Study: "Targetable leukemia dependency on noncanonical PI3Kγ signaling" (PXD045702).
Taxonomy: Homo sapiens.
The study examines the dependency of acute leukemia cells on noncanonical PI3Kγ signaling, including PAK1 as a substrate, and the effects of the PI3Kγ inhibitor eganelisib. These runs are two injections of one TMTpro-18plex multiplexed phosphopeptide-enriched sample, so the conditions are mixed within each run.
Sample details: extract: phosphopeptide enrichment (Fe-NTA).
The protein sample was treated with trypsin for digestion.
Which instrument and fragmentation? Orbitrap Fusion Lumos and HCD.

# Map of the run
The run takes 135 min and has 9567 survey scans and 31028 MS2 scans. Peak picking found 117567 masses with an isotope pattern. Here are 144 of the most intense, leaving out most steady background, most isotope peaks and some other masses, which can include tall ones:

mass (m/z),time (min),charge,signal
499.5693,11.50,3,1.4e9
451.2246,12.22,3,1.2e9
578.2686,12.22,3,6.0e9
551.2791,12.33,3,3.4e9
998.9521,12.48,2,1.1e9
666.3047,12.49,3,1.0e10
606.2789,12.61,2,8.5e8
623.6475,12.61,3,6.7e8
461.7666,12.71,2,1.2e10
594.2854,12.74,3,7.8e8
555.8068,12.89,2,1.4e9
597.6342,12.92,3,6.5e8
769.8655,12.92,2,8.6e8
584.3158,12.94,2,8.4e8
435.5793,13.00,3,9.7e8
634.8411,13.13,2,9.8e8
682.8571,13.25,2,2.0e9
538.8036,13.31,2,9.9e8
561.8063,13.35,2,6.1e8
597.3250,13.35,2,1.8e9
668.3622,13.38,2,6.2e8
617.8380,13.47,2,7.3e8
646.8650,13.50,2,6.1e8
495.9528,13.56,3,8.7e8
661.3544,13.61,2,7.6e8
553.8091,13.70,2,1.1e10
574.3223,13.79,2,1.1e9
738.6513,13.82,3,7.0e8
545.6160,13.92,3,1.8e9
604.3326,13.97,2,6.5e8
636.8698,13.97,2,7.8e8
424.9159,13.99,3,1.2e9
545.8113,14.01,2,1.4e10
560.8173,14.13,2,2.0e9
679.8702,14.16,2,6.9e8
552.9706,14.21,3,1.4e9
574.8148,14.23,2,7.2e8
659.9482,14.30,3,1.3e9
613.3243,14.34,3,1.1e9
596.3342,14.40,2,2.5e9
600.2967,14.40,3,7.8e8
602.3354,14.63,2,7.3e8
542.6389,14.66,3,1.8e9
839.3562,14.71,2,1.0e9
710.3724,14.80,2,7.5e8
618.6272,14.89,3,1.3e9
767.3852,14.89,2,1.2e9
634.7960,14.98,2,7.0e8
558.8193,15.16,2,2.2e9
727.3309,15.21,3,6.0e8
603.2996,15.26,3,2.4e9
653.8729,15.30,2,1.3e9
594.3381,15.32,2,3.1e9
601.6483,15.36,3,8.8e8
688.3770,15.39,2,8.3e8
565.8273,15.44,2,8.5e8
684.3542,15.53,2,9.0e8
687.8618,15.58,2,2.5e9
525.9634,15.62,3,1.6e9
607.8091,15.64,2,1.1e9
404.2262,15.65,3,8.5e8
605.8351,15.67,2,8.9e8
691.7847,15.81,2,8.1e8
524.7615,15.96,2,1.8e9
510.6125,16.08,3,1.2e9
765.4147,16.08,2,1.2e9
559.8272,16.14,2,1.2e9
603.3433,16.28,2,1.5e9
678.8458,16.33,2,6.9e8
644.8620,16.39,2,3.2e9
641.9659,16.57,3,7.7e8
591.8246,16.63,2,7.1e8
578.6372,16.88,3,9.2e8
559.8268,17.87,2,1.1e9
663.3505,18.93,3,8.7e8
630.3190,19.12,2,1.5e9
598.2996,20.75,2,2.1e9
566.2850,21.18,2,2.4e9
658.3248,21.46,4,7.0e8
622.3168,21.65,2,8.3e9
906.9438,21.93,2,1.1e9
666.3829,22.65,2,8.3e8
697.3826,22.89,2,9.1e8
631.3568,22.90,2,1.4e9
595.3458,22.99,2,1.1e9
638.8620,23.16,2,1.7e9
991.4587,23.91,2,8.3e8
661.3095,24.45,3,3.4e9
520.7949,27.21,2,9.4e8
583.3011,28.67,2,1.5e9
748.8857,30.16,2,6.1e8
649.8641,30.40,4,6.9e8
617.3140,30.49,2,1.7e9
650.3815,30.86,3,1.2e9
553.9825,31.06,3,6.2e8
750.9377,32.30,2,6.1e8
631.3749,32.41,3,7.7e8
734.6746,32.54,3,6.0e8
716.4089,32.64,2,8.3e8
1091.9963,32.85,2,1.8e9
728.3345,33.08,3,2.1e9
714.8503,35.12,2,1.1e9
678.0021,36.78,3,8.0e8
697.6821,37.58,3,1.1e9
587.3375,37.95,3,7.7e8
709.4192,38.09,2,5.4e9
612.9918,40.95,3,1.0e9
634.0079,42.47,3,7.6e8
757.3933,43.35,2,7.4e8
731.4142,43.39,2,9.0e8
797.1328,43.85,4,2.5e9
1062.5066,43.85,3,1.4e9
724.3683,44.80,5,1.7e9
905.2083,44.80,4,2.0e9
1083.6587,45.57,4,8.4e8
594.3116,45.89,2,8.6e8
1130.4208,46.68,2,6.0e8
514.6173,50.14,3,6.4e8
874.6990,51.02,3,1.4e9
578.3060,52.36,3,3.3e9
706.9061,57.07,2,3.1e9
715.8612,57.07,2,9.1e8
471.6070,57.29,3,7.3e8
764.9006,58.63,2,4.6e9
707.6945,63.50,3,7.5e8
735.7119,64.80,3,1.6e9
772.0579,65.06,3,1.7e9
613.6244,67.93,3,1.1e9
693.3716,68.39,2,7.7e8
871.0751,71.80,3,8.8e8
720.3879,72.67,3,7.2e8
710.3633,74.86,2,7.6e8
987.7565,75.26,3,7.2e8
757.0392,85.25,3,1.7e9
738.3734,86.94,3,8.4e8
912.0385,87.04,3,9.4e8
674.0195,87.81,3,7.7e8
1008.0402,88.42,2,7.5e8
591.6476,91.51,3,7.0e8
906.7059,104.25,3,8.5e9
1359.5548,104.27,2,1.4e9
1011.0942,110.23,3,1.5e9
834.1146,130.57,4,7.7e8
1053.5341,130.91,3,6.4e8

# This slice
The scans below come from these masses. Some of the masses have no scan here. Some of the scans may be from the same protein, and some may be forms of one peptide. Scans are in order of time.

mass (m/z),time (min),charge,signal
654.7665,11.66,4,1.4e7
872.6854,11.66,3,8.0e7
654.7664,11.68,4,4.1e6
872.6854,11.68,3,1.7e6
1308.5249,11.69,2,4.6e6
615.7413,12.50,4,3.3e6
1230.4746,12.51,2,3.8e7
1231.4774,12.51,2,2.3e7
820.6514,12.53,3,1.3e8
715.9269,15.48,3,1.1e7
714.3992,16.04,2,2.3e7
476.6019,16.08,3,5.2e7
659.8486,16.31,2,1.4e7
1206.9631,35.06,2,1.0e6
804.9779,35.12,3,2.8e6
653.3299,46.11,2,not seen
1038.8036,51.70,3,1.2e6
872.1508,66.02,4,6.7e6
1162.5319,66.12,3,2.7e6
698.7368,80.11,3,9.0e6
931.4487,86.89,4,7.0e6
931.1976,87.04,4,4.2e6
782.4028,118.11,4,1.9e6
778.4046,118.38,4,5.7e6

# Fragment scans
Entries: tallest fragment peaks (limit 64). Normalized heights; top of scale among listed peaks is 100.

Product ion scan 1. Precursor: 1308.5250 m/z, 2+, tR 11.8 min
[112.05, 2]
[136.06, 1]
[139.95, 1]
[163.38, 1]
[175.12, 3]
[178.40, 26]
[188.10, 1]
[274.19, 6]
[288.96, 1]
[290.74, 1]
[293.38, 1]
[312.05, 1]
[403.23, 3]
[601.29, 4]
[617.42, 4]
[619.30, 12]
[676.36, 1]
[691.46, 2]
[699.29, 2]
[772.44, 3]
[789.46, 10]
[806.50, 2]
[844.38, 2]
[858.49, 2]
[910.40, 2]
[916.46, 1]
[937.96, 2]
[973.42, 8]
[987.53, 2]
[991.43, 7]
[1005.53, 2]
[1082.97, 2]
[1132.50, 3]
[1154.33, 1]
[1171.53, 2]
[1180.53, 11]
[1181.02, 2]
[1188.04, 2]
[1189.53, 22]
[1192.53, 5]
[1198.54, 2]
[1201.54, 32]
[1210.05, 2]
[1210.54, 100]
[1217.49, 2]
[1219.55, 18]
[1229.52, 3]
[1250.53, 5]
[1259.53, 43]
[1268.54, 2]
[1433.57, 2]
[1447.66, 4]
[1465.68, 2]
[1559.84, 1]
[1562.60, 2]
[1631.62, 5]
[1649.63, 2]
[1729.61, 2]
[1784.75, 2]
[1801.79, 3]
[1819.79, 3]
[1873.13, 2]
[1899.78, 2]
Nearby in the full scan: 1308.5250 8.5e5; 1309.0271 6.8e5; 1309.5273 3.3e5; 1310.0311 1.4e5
Fragment annotation: 175.12 is y1, 274.19 is y2, 403.23 is y3, 617.42 is b2, 789.46 is b4, 601.29 is y5-H3PO4, 844.38 is y7-H3PO4, 973.42 is y8-H3PO4, 1217.49 is y10-H3PO4, 1433.57 is y12-H3PO4, 1562.60 is y13-H3PO4, 1729.61 is y14-H3PO4, 772.44 is b4-NH3, 858.49 is b5-H3PO4, 987.53 is b6-H3PO4, 1447.66 is b10-H3PO4, 1784.75 is b12-H2O, 1819.79 is b13-H3PO4, 1899.78 is b13-H2O, 910.40 is b13-H3PO4²⁺, 1259.53 is parent-H3PO4²⁺
Rank 1: [TMTpro]-RRGDS[Phospho]ESEEDEQDS[Phospho]EEVR [highly likely]; or [TMTpro]-RRGDS[Phospho]ES[Phospho]EEDEQDSEEVR [less likely]

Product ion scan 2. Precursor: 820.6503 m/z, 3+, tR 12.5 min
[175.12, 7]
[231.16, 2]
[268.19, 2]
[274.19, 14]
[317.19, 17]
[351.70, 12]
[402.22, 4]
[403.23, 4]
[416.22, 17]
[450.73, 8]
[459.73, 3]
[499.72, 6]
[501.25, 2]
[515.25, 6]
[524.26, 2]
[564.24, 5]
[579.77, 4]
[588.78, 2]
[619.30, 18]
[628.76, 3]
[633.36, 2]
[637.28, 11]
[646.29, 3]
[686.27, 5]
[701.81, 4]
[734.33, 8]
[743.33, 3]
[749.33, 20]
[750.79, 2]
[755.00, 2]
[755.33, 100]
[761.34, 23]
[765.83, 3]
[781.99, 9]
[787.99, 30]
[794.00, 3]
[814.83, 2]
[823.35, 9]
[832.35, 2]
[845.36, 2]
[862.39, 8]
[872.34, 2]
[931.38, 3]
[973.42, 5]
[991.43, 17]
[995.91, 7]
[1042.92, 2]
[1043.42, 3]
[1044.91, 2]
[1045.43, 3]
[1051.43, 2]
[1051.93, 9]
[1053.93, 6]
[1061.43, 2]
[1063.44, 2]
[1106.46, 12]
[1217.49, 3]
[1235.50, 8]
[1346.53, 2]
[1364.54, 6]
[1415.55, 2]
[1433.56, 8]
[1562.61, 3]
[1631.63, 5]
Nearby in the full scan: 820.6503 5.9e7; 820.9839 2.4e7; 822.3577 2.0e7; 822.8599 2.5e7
Compared with scan 1, this peptide measures about 156.11 Da lighter. Shared peaks include scan 1's y1, y2 and y3. Shifted by that mass: that scan's b4 to 633.36 (b3 here).
Fragment annotation: 175.12 is y1, 274.19 is y2, 403.23 is y3, 619.30 is y5, 734.33 is y6, 862.39 is y7, 991.43 is y8, 1106.46 is y9, 1235.50 is y10, 1364.54 is y11, 231.16 is b1²⁺, 633.36 is b3, 317.19 is b3²⁺, 515.25 is y4-NH3, 845.36 is y7-NH3, 973.42 is y8-H2O, 1217.49 is y10-H2O, 1346.53 is y11-H2O, 1433.56 is y12-H3PO4, 1562.61 is y13-H3PO4, 351.70 is b4-H3PO4²⁺, 416.22 is b5-H3PO4²⁺, 499.72 is b6-H3PO4²⁺, 564.24 is b7-H3PO4²⁺, 628.76 is b8-H3PO4²⁺, 686.27 is b9-H3PO4²⁺, 750.79 is b10-H3PO4²⁺, 814.83 is b11-H3PO4²⁺, 872.34 is b12-H3PO4²⁺, 787.99 is parent-H3PO4³⁺
Rank 1: [TMTpro]-RGDS[Phospho]ES[Phospho]EEDEQDSEEVR [almost certain]

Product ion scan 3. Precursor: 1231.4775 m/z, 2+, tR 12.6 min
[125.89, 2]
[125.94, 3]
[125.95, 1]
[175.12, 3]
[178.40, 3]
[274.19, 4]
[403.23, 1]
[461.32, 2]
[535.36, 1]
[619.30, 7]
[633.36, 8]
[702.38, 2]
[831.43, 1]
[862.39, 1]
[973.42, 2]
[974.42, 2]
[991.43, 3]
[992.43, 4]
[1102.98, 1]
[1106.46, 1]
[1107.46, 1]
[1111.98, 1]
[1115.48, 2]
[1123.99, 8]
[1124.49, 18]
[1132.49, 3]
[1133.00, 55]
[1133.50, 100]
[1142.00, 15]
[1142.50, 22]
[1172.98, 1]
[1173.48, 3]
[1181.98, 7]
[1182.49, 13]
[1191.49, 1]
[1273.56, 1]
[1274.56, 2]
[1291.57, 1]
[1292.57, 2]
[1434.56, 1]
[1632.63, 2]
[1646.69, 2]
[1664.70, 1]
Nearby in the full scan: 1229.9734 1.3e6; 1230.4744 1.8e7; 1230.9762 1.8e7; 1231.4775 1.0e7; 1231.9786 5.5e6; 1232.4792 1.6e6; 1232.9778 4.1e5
Fragment annotation: 175.12 is y1, 274.19 is y2, 403.23 is y3, 619.30 is y5, 862.39 is y7, 991.43 is y8, 1106.46 is y9, 461.32 is b1, 633.36 is b3, 973.42 is y8-H2O, 702.38 is b4-H3PO4, 831.43 is b5-H3PO4, 974.42 is y8-H2O+i, 992.43 is y8+i, 1107.46 is y9+i
Rank 1: [TMTpro]-RGDS[Phospho]ES[Phospho]EEDEQDSEEVR at M+2 [highly likely]

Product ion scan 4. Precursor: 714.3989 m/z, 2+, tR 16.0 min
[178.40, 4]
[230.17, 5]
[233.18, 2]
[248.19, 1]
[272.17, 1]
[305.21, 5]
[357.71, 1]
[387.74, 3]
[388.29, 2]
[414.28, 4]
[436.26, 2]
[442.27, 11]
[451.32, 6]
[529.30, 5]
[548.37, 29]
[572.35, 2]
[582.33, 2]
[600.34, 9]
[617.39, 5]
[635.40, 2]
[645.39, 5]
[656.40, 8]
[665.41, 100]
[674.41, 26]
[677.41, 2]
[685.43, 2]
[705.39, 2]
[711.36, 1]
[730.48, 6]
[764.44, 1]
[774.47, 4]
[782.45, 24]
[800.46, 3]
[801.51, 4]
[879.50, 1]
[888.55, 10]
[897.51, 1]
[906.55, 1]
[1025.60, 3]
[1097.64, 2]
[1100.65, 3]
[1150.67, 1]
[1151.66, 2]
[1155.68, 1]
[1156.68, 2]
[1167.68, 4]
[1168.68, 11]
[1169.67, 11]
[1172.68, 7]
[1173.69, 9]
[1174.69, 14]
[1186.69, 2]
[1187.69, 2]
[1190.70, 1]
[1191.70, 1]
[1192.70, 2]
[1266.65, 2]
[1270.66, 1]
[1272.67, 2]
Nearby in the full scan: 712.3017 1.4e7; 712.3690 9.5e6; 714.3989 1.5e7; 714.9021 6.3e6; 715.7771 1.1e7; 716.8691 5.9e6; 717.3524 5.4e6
Fragment annotation: 451.32 is y1, 548.37 is y2, 442.27 is b1, 529.30 is b2, 600.34 is b3, 617.39 is y3-H3PO4, 730.48 is y4-H3PO4, 801.51 is y5-H3PO4, 888.55 is y6-H3PO4, 582.33 is b3-H2O, 782.45 is b5-H3PO4, 879.50 is b6-H3PO4, 414.28 is a1, 572.35 is a3, 665.41 is parent-H3PO4²⁺, 705.39 is parent-H2O²⁺, 305.21 is intact tag
Rank 1: [TMTpro]-HSAIS[Phospho]PK[TMTpro] [almost certain]

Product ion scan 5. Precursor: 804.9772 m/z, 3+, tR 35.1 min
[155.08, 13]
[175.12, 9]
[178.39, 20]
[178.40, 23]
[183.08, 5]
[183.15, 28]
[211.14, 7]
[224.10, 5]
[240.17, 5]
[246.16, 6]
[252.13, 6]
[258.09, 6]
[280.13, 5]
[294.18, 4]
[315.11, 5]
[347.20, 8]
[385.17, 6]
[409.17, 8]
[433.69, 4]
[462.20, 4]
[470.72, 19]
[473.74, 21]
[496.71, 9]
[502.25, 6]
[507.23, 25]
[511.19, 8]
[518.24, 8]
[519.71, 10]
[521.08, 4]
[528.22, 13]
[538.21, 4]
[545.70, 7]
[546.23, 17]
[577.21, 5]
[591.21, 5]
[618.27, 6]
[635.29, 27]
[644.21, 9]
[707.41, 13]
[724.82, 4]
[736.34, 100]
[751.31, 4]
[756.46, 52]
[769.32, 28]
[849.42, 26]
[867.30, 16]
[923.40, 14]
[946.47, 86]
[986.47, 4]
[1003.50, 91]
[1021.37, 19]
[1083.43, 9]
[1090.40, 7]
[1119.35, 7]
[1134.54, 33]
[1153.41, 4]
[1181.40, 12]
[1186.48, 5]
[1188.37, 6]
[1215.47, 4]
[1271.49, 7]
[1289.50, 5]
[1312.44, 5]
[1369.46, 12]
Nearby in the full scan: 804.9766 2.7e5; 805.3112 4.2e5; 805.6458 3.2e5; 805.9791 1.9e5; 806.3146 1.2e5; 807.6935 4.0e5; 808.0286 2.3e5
Fragment annotation: 175.12 is y1, 246.16 is y2, 347.20 is y3, 507.23 is y4, 635.29 is y5, 736.34 is y6, 849.42 is y7, 946.47 is y8, 473.74 is y8²⁺, 1003.50 is y9, 502.25 is y9²⁺, 1134.54 is y10, 724.82 is y13²⁺, 644.21 is b5, 1119.35 is b10, 618.27 is y5-NH3, 986.47 is y9-NH3, 183.08 is b2-H3PO4, 280.13 is b3-H3PO4, 409.17 is b4-H3PO4, 546.23 is b5-H3PO4, 867.30 is b8-H3PO4, 1021.37 is b10-H3PO4, 511.19 is b10-H3PO4²⁺, 1181.40 is b11-H3PO4, 591.21 is b11-H3PO4²⁺, 1312.44 is b12-H3PO4, 1369.46 is b13-H3PO4, 155.08 is int(PG), 183.15 is int(PI-CO), 211.14 is int(PI), 315.11 is int(PGC[Carbamidomethyl]), 518.24 is int(PEHPG)
Rank 1: [Acetyl]-AS[Phospho]PEHPGS[Phospho]PGC[Carbamidomethyl]MGPITQC[Carbamidomethyl]TAR [almost certain]

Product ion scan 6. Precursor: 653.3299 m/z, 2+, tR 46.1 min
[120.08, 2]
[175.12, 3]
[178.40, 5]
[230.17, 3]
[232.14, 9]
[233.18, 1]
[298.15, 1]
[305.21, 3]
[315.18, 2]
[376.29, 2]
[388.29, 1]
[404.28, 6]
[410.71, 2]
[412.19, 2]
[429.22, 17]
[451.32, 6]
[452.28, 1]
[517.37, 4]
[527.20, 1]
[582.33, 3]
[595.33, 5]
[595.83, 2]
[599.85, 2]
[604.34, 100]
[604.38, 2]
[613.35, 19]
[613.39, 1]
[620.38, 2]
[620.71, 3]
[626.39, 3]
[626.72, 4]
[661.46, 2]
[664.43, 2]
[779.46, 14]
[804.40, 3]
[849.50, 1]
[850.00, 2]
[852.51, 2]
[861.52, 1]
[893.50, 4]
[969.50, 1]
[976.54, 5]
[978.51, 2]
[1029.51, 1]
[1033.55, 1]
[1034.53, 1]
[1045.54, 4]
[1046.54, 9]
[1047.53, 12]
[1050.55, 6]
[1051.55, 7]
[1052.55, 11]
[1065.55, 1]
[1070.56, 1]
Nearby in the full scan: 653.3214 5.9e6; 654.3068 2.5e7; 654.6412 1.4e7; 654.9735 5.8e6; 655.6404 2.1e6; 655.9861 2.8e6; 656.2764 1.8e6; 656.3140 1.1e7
Fragment annotation: 175.12 is y1, 232.14 is y2, 527.20 is y4, 404.28 is b1, 517.37 is b2, 664.43 is b3, 779.46 is b4, 893.50 is b5, 315.18 is y3-H3PO4, 429.22 is y4-H3PO4, 804.40 is y7-H3PO4, 976.54 is b6-H3PO4, 1033.55 is b7-H3PO4, 376.29 is a1, 604.34 is parent-H3PO4²⁺, 120.08 is F immonium, 305.21 is intact tag
Rank 1: [TMTpro]-VLFDNT[Phospho]GR [almost certain]

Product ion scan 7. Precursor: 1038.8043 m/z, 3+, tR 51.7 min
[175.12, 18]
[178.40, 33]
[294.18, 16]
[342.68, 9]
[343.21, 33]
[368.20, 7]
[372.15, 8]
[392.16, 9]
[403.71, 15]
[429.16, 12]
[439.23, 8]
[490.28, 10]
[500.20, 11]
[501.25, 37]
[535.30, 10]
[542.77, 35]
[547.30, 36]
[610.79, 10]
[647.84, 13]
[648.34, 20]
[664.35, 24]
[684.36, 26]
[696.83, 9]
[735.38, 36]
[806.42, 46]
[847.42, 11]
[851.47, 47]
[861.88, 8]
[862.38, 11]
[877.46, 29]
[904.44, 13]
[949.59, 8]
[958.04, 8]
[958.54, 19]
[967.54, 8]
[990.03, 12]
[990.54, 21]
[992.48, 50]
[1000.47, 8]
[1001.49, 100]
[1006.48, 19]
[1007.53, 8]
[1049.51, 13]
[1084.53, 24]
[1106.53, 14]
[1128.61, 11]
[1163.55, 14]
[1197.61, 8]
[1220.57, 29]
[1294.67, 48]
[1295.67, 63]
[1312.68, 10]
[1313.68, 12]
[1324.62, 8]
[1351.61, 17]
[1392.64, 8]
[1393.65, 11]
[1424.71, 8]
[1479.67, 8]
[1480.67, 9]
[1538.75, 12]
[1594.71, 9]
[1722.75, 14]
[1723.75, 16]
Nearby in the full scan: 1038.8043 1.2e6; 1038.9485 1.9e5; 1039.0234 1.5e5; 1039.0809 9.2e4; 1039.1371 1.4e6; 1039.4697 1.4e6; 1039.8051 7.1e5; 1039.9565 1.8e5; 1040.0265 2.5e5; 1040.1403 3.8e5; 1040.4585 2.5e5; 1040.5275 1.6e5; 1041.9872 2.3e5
Fragment annotation: 175.12 is y1, 343.21 is y3, 490.28 is y4, 547.30 is y5, 684.36 is y6, 342.68 is y6²⁺, 847.42 is y7, 904.44 is y8, 1001.49 is y9, 501.25 is y9²⁺, 1392.64 is y12, 696.83 is y12²⁺, 535.30 is b2, 664.35 is b3, 735.38 is b4, 806.42 is b5, 877.46 is b6, 992.48 is b7, 1049.51 is b8, 1106.53 is b9, 1163.55 is b10, 1220.57 is b11, 1351.61 is b12, 1479.67 is b13, 1722.75 is b15, 1084.53 is y10-H3PO4, 542.77 is y10-H3PO4²⁺, 1197.61 is y11-H3PO4, 1294.67 is y12-H3PO4, 647.84 is y12-H3PO4²⁺, 372.15 is int(QNE), 392.16 is int(PLT[Phospho]), 648.34 is y12-H3PO4²⁺+i, 1295.67 is y12-H3PO4+i, 1393.65 is y12+i, 1480.67 is b13+i, 1723.75 is b15+i
Rank 1: [TMTpro]-TEEAAADGGGGMQNEPLT[Phospho]PGYHGFPAR [almost certain]

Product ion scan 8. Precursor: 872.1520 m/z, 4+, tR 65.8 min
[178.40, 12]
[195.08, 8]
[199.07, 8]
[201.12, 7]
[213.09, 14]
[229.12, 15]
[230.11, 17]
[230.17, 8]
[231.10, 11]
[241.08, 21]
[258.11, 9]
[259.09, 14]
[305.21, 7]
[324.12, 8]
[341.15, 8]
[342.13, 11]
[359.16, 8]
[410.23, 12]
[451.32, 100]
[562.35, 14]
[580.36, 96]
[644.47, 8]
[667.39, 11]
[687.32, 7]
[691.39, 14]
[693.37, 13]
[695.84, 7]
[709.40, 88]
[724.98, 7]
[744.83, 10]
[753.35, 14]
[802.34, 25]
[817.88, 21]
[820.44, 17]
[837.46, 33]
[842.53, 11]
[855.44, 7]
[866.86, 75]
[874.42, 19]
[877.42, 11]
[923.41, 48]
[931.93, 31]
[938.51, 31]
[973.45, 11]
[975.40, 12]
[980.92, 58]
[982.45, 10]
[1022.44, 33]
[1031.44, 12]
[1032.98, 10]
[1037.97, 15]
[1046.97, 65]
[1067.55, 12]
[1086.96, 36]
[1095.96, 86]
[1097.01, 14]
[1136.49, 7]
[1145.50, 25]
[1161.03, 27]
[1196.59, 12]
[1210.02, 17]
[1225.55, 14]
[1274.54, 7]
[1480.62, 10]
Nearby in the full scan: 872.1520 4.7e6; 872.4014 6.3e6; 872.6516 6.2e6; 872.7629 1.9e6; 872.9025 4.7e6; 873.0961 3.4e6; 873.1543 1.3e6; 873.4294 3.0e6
Fragment annotation: 451.32 is y1, 580.36 is y2, 709.40 is y3, 837.46 is y4, 938.51 is y5, 1067.55 is y6, 1196.59 is y7, 693.37 is b4, 975.40 is b6, 687.32 is b9²⁺, 744.83 is b10²⁺, 802.34 is b11²⁺, 866.86 is b12²⁺, 923.41 is b13²⁺, 980.92 is b14²⁺, 1031.44 is b15²⁺, 1095.96 is b16²⁺, 1145.50 is b17²⁺, 1210.02 is b18²⁺, 1274.54 is b19²⁺, 562.35 is y2-H2O, 691.39 is y3-H2O, 820.44 is y4-NH3, 410.23 is y4-H2O²⁺, 695.84 is b10-H3PO4²⁺, 753.35 is b11-H3PO4²⁺, 817.88 is b12-H3PO4²⁺, 874.42 is b13-H3PO4²⁺, 931.93 is b14-H3PO4²⁺, 982.45 is b15-H3PO4²⁺, 1022.44 is b15-H2O²⁺, 1046.97 is b16-H3PO4²⁺, 1086.96 is b16-H2O²⁺, 1136.49 is b17-H2O²⁺, 1161.03 is b18-H3PO4²⁺, 1225.55 is b19-H3PO4²⁺, 201.12 is int(ID-CO), 213.09 is int(TE-H2O), 229.12 is int(ID), 230.11 is int(TQ), 231.10 is int(TE), 241.08 is int(EE-H2O), 258.11 is int(QE), 259.09 is int(EE), 341.15 is int(ETQ-H2O), 359.16 is int(ETQ), 305.21 is intact tag
Rank 1: [TMTpro]-TATDS[Phospho]DERIDDEIDTEVEETQEEK[TMTpro] [highly likely]; or [TMTpro]-T[Phospho]ATDSDERIDDEIDTEVEETQEEK[TMTpro] [less likely]

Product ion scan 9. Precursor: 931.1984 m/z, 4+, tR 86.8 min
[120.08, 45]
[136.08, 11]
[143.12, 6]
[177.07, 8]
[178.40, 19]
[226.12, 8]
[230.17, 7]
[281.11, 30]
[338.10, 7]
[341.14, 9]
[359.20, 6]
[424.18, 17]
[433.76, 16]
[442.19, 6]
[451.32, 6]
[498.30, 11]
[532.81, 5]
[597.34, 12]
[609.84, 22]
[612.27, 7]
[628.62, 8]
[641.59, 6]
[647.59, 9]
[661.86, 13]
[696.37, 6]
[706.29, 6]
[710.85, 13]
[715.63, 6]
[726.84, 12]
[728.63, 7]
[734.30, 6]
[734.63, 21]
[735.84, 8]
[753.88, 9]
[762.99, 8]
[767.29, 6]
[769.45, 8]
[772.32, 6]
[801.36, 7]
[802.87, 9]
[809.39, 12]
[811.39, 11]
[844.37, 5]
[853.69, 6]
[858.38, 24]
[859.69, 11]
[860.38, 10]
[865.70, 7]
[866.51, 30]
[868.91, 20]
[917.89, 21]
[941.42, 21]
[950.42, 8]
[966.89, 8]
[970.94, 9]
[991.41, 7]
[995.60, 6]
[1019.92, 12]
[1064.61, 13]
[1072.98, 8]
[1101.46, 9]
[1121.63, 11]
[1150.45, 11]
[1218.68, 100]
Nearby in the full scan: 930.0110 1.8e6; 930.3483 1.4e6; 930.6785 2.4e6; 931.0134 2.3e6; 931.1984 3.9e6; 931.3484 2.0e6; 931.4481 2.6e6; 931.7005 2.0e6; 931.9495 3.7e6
Fragment annotation: 359.20 is y3, 769.45 is y7, 866.51 is y8, 433.76 is y8²⁺, 1064.61 is y10, 1121.63 is y11, 1218.68 is y12, 609.84 is y12²⁺, 735.84 is b11²⁺, 801.36 is b12²⁺, 858.38 is b13²⁺, 950.42 is b15²⁺, 726.84 is b11-H2O²⁺, 809.39 is b13-H3PO4²⁺, 941.42 is b15-H2O²⁺, 341.14 is int(PQD), 442.19 is int(PQDT), 136.08 is Y immonium
Rank 1: [TMTpro]-TS[Phospho]SDSALHTSVMNPSPQDTYPGPTPPSILPSR [less likely]; or [TMTpro]-TSS[Phospho]DSALHTSVMNPSPQDTYPGPTPPSILPSR [less likely]; or [TMTpro]-TSSDS[Phospho]ALHTSVMNPSPQDTYPGPTPPSILPSR [less likely]; or [TMTpro]-T[Phospho]SSDSALHTSVMNPSPQDTYPGPTPPSILPSR [less likely]

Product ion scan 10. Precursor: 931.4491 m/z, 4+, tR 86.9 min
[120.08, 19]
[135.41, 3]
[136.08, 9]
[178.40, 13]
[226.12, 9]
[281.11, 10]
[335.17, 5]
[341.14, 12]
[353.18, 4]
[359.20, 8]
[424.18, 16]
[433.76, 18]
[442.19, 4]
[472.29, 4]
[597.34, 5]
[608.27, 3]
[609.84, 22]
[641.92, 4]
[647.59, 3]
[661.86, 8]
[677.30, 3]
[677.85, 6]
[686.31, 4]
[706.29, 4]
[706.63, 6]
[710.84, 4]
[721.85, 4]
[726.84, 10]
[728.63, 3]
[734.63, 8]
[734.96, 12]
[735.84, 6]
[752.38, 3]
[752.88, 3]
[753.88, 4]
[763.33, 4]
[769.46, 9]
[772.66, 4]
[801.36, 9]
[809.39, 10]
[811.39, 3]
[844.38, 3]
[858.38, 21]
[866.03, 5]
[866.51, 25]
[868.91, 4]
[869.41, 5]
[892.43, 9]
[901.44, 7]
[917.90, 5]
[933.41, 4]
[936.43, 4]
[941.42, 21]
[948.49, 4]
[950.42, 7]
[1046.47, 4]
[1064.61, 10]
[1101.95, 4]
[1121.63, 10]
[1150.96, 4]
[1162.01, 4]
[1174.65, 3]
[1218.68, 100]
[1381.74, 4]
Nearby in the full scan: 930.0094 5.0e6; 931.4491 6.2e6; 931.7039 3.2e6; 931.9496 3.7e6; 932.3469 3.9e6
Fragment annotation: 359.20 is y3, 472.29 is y4, 769.46 is y7, 866.51 is y8, 433.76 is y8²⁺, 1064.61 is y10, 1121.63 is y11, 1218.68 is y12, 609.84 is y12²⁺, 1381.74 is y13, 1046.47 is b7, 686.31 is b10²⁺, 735.84 is b11²⁺, 801.36 is b12²⁺, 858.38 is b13²⁺, 950.42 is b15²⁺, 948.49 is b7-H3PO4, 677.30 is b10-H2O²⁺, 726.84 is b11-H2O²⁺, 752.38 is b12-H3PO4²⁺, 809.39 is b13-H3PO4²⁺, 901.44 is b15-H3PO4²⁺, 941.42 is b15-H2O²⁺, 1162.01 is b19-H2O²⁺, 226.12 is int(PQ), 341.14 is int(PQD), 353.18 is int(PGPT), 442.19 is int(PQDT), 136.08 is Y immonium, 752.88 is b12-H3PO4²⁺+i
Rank 1: [TMTpro]-TSSDS[Phospho]ALHTSVMNPSPQDTYPGPTPPSILPSR at M+1 [less likely]; or [TMTpro]-TS[Phospho]SDSALHTSVMNPSPQDTYPGPTPPSILPSR at M+1 [less likely]; or [TMTpro]-TSS[Phospho]DSALHTSVMNPSPQDTYPGPTPPSILPSR at M+1 [less likely]; or [TMTpro]-T[Phospho]SSDSALHTSVMNPSPQDTYPGPTPPSILPSR at M+1 [less likely]

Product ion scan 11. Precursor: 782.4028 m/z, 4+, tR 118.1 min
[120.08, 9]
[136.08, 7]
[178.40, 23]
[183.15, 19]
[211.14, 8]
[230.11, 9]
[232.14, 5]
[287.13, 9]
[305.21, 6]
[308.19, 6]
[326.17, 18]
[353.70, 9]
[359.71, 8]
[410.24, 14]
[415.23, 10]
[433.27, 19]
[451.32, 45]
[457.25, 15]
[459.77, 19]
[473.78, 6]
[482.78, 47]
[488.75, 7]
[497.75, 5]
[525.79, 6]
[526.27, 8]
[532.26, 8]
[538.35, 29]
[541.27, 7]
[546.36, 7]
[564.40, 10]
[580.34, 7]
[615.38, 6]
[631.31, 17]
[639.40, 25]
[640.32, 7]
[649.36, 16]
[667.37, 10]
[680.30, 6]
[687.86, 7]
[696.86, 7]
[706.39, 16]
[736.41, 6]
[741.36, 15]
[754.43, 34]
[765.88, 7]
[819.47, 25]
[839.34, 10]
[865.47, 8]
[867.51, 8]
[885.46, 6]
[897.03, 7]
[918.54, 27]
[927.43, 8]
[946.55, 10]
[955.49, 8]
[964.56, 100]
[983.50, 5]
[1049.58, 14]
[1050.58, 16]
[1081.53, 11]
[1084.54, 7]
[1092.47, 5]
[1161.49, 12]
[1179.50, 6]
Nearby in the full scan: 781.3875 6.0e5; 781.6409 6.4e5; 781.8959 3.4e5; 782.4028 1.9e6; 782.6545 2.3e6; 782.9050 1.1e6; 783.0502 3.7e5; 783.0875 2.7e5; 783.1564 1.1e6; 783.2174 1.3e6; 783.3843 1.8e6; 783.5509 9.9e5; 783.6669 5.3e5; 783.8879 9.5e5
Fragment annotation: 451.32 is y1, 538.35 is y2, 639.40 is y3, 754.43 is y4, 867.51 is y5, 964.56 is y6, 482.78 is y6²⁺, 433.27 is b1, 580.34 is b2, 1092.47 is b6, 1179.50 is b7, 736.41 is y4-H2O, 946.55 is y6-H2O, 473.78 is y6-H2O²⁺, 649.36 is b3-H3PO4, 927.43 is b5-H2O, 1081.53 is b7-H3PO4, 1161.49 is b7-H2O, 183.15 is int(PL-CO), 211.14 is int(PL), 230.11 is int(TQ), 287.13 is int(TQG), 326.17 is int(PLD), 120.08 is F immonium, 305.21 is intact tag
Rank 1: [TMTpro]-QFS[Phospho]PTM[Oxidation]SPTLSSITQGVPLDTSK[TMTpro] [highly likely]

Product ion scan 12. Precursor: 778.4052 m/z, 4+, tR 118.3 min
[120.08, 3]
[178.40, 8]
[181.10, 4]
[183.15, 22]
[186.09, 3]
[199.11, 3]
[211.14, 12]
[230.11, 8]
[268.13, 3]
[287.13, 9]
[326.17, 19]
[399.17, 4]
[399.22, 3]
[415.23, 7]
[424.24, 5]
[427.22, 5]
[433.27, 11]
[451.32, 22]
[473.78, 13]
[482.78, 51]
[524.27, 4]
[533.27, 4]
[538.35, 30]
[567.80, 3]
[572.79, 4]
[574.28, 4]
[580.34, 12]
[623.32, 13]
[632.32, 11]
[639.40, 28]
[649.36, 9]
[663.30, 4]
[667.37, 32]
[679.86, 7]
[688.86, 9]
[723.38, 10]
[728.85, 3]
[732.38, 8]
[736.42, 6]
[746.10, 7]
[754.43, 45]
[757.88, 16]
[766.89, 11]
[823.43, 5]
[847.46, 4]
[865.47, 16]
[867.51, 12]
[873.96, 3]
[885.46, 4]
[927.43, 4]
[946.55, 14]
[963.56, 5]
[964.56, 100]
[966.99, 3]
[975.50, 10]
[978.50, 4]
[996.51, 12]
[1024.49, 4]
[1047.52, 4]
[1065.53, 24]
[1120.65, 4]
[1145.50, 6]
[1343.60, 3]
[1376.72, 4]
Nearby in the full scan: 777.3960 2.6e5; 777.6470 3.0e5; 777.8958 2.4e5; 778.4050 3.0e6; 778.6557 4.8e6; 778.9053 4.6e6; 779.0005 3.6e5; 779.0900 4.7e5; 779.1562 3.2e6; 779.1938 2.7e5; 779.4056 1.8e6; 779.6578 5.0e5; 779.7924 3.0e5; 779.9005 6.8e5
Relative to scan 11, the neutral mass is about 15.99 Da lighter. Recurring here: scan 11's b2, y1, y2, y3, y4, y5, y6 and y6²⁺.
Fragment annotation: 451.32 is y1, 538.35 is y2, 639.40 is y3, 754.43 is y4, 867.51 is y5, 964.56 is y6, 482.78 is y6²⁺, 1120.65 is y8, 433.27 is b1, 580.34 is b2, 667.37 is b3, 865.47 is b5, 996.51 is b6, 736.42 is y4-H2O, 946.55 is y6-H2O, 473.78 is y6-H2O²⁺, 649.36 is b3-H2O, 847.46 is b5-H2O, 978.50 is b6-H2O, 1065.53 is b7-H3PO4, 1145.50 is b7-H2O, 1343.60 is b9-H2O, 1376.72 is b10-H3PO4, 181.10 is int(PT-H2O), 183.15 is int(PL-CO), 186.09 is int(QG), 199.11 is int(PT), 211.14 is int(PL), 230.11 is int(TQ), 287.13 is int(TQG), 326.17 is int(PLD), 399.22 is int(PTLS), 427.22 is int(PLDT), 120.08 is F immonium
Rank 1: [TMTpro]-QFSPTMS[Phospho]PTLSSITQGVPLDTSK[TMTpro] [highly likely]

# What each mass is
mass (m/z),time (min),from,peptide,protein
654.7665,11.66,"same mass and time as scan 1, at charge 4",[TMTpro]-RRGDS[Phospho]ESEEDEQDS[Phospho]EEVR (site uncertain),C9orf78
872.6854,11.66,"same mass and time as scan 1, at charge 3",[TMTpro]-RRGDS[Phospho]ESEEDEQDS[Phospho]EEVR (site uncertain),C9orf78
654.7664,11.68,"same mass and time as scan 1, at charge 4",[TMTpro]-RRGDS[Phospho]ESEEDEQDS[Phospho]EEVR (site uncertain),C9orf78
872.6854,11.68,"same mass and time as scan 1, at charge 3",[TMTpro]-RRGDS[Phospho]ESEEDEQDS[Phospho]EEVR (site uncertain),C9orf78
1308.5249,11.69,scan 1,[TMTpro]-RRGDS[Phospho]ESEEDEQDS[Phospho]EEVR (site uncertain),C9orf78
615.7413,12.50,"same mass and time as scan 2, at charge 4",[TMTpro]-RGDS[Phospho]ES[Phospho]EEDEQDSEEVR,C9orf78
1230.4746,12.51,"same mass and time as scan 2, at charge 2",[TMTpro]-RGDS[Phospho]ES[Phospho]EEDEQDSEEVR,C9orf78
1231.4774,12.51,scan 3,[TMTpro]-RGDS[Phospho]ES[Phospho]EEDEQDSEEVR at M+2,C9orf78
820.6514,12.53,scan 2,[TMTpro]-RGDS[Phospho]ES[Phospho]EEDEQDSEEVR,C9orf78
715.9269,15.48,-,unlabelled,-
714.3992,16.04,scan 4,[TMTpro]-HSAIS[Phospho]PK[TMTpro],ZC3H8
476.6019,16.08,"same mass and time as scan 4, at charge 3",[TMTpro]-HSAIS[Phospho]PK[TMTpro],ZC3H8
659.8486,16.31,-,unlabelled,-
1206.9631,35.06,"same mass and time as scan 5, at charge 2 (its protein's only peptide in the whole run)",[Acetyl]-AS[Phospho]PEHPGS[Phospho]PGC[Carbamidomethyl]MGPITQC[Carbamidomethyl]TAR,SNX20 (rests on one peptide)
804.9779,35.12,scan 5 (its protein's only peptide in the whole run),[Acetyl]-AS[Phospho]PEHPGS[Phospho]PGC[Carbamidomethyl]MGPITQC[Carbamidomethyl]TAR,SNX20 (rests on one peptide)
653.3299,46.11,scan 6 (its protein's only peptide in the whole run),[TMTpro]-VLFDNT[Phospho]GR,AP1M1 (rests on one peptide)
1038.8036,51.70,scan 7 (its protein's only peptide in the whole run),[TMTpro]-TEEAAADGGGGMQNEPLT[Phospho]PGYHGFPAR,RBFOX2 (rests on one peptide)
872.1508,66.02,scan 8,[TMTpro]-TATDS[Phospho]DERIDDEIDTEVEETQEEK[TMTpro] (site uncertain),ZC3H8
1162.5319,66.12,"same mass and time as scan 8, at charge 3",[TMTpro]-TATDS[Phospho]DERIDDEIDTEVEETQEEK[TMTpro] (site uncertain),ZC3H8
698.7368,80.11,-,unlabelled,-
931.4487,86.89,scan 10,[TMTpro]-TSSDS[Phospho]ALHTSVMNPSPQDTYPGPTPPSILPSR at M+1 (site uncertain),CRTC2
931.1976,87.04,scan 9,[TMTpro]-TS[Phospho]SDSALHTSVMNPSPQDTYPGPTPPSILPSR (site uncertain),CRTC2
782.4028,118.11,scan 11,[TMTpro]-QFS[Phospho]PTM[Oxidation]SPTLSSITQGVPLDTSK[TMTpro],CRTC2
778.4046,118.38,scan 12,[TMTpro]-QFSPTMS[Phospho]PTLSSITQGVPLDTSK[TMTpro],CRTC2

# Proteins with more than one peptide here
- Scans 1, 2 and 3: 2 peptides of Splicing factor C9orf78 (C9orf78, Q9NZ63). These scans cover residues 11-28 of its 289 residues.
- Scans 4 and 8: 2 peptides of Zinc finger CCCH domain-containing protein 8 (ZC3H8, Q8N5P1). These scans cover residues 18-41 and 55-61 of its 291 residues.
- Scans 9, 10, 11 and 12: 2 peptides of CREB-regulated transcription coactivator 2 (CRTC2, Q53ET0). These scans cover residues 169-200 and 454-476 of its 693 residues.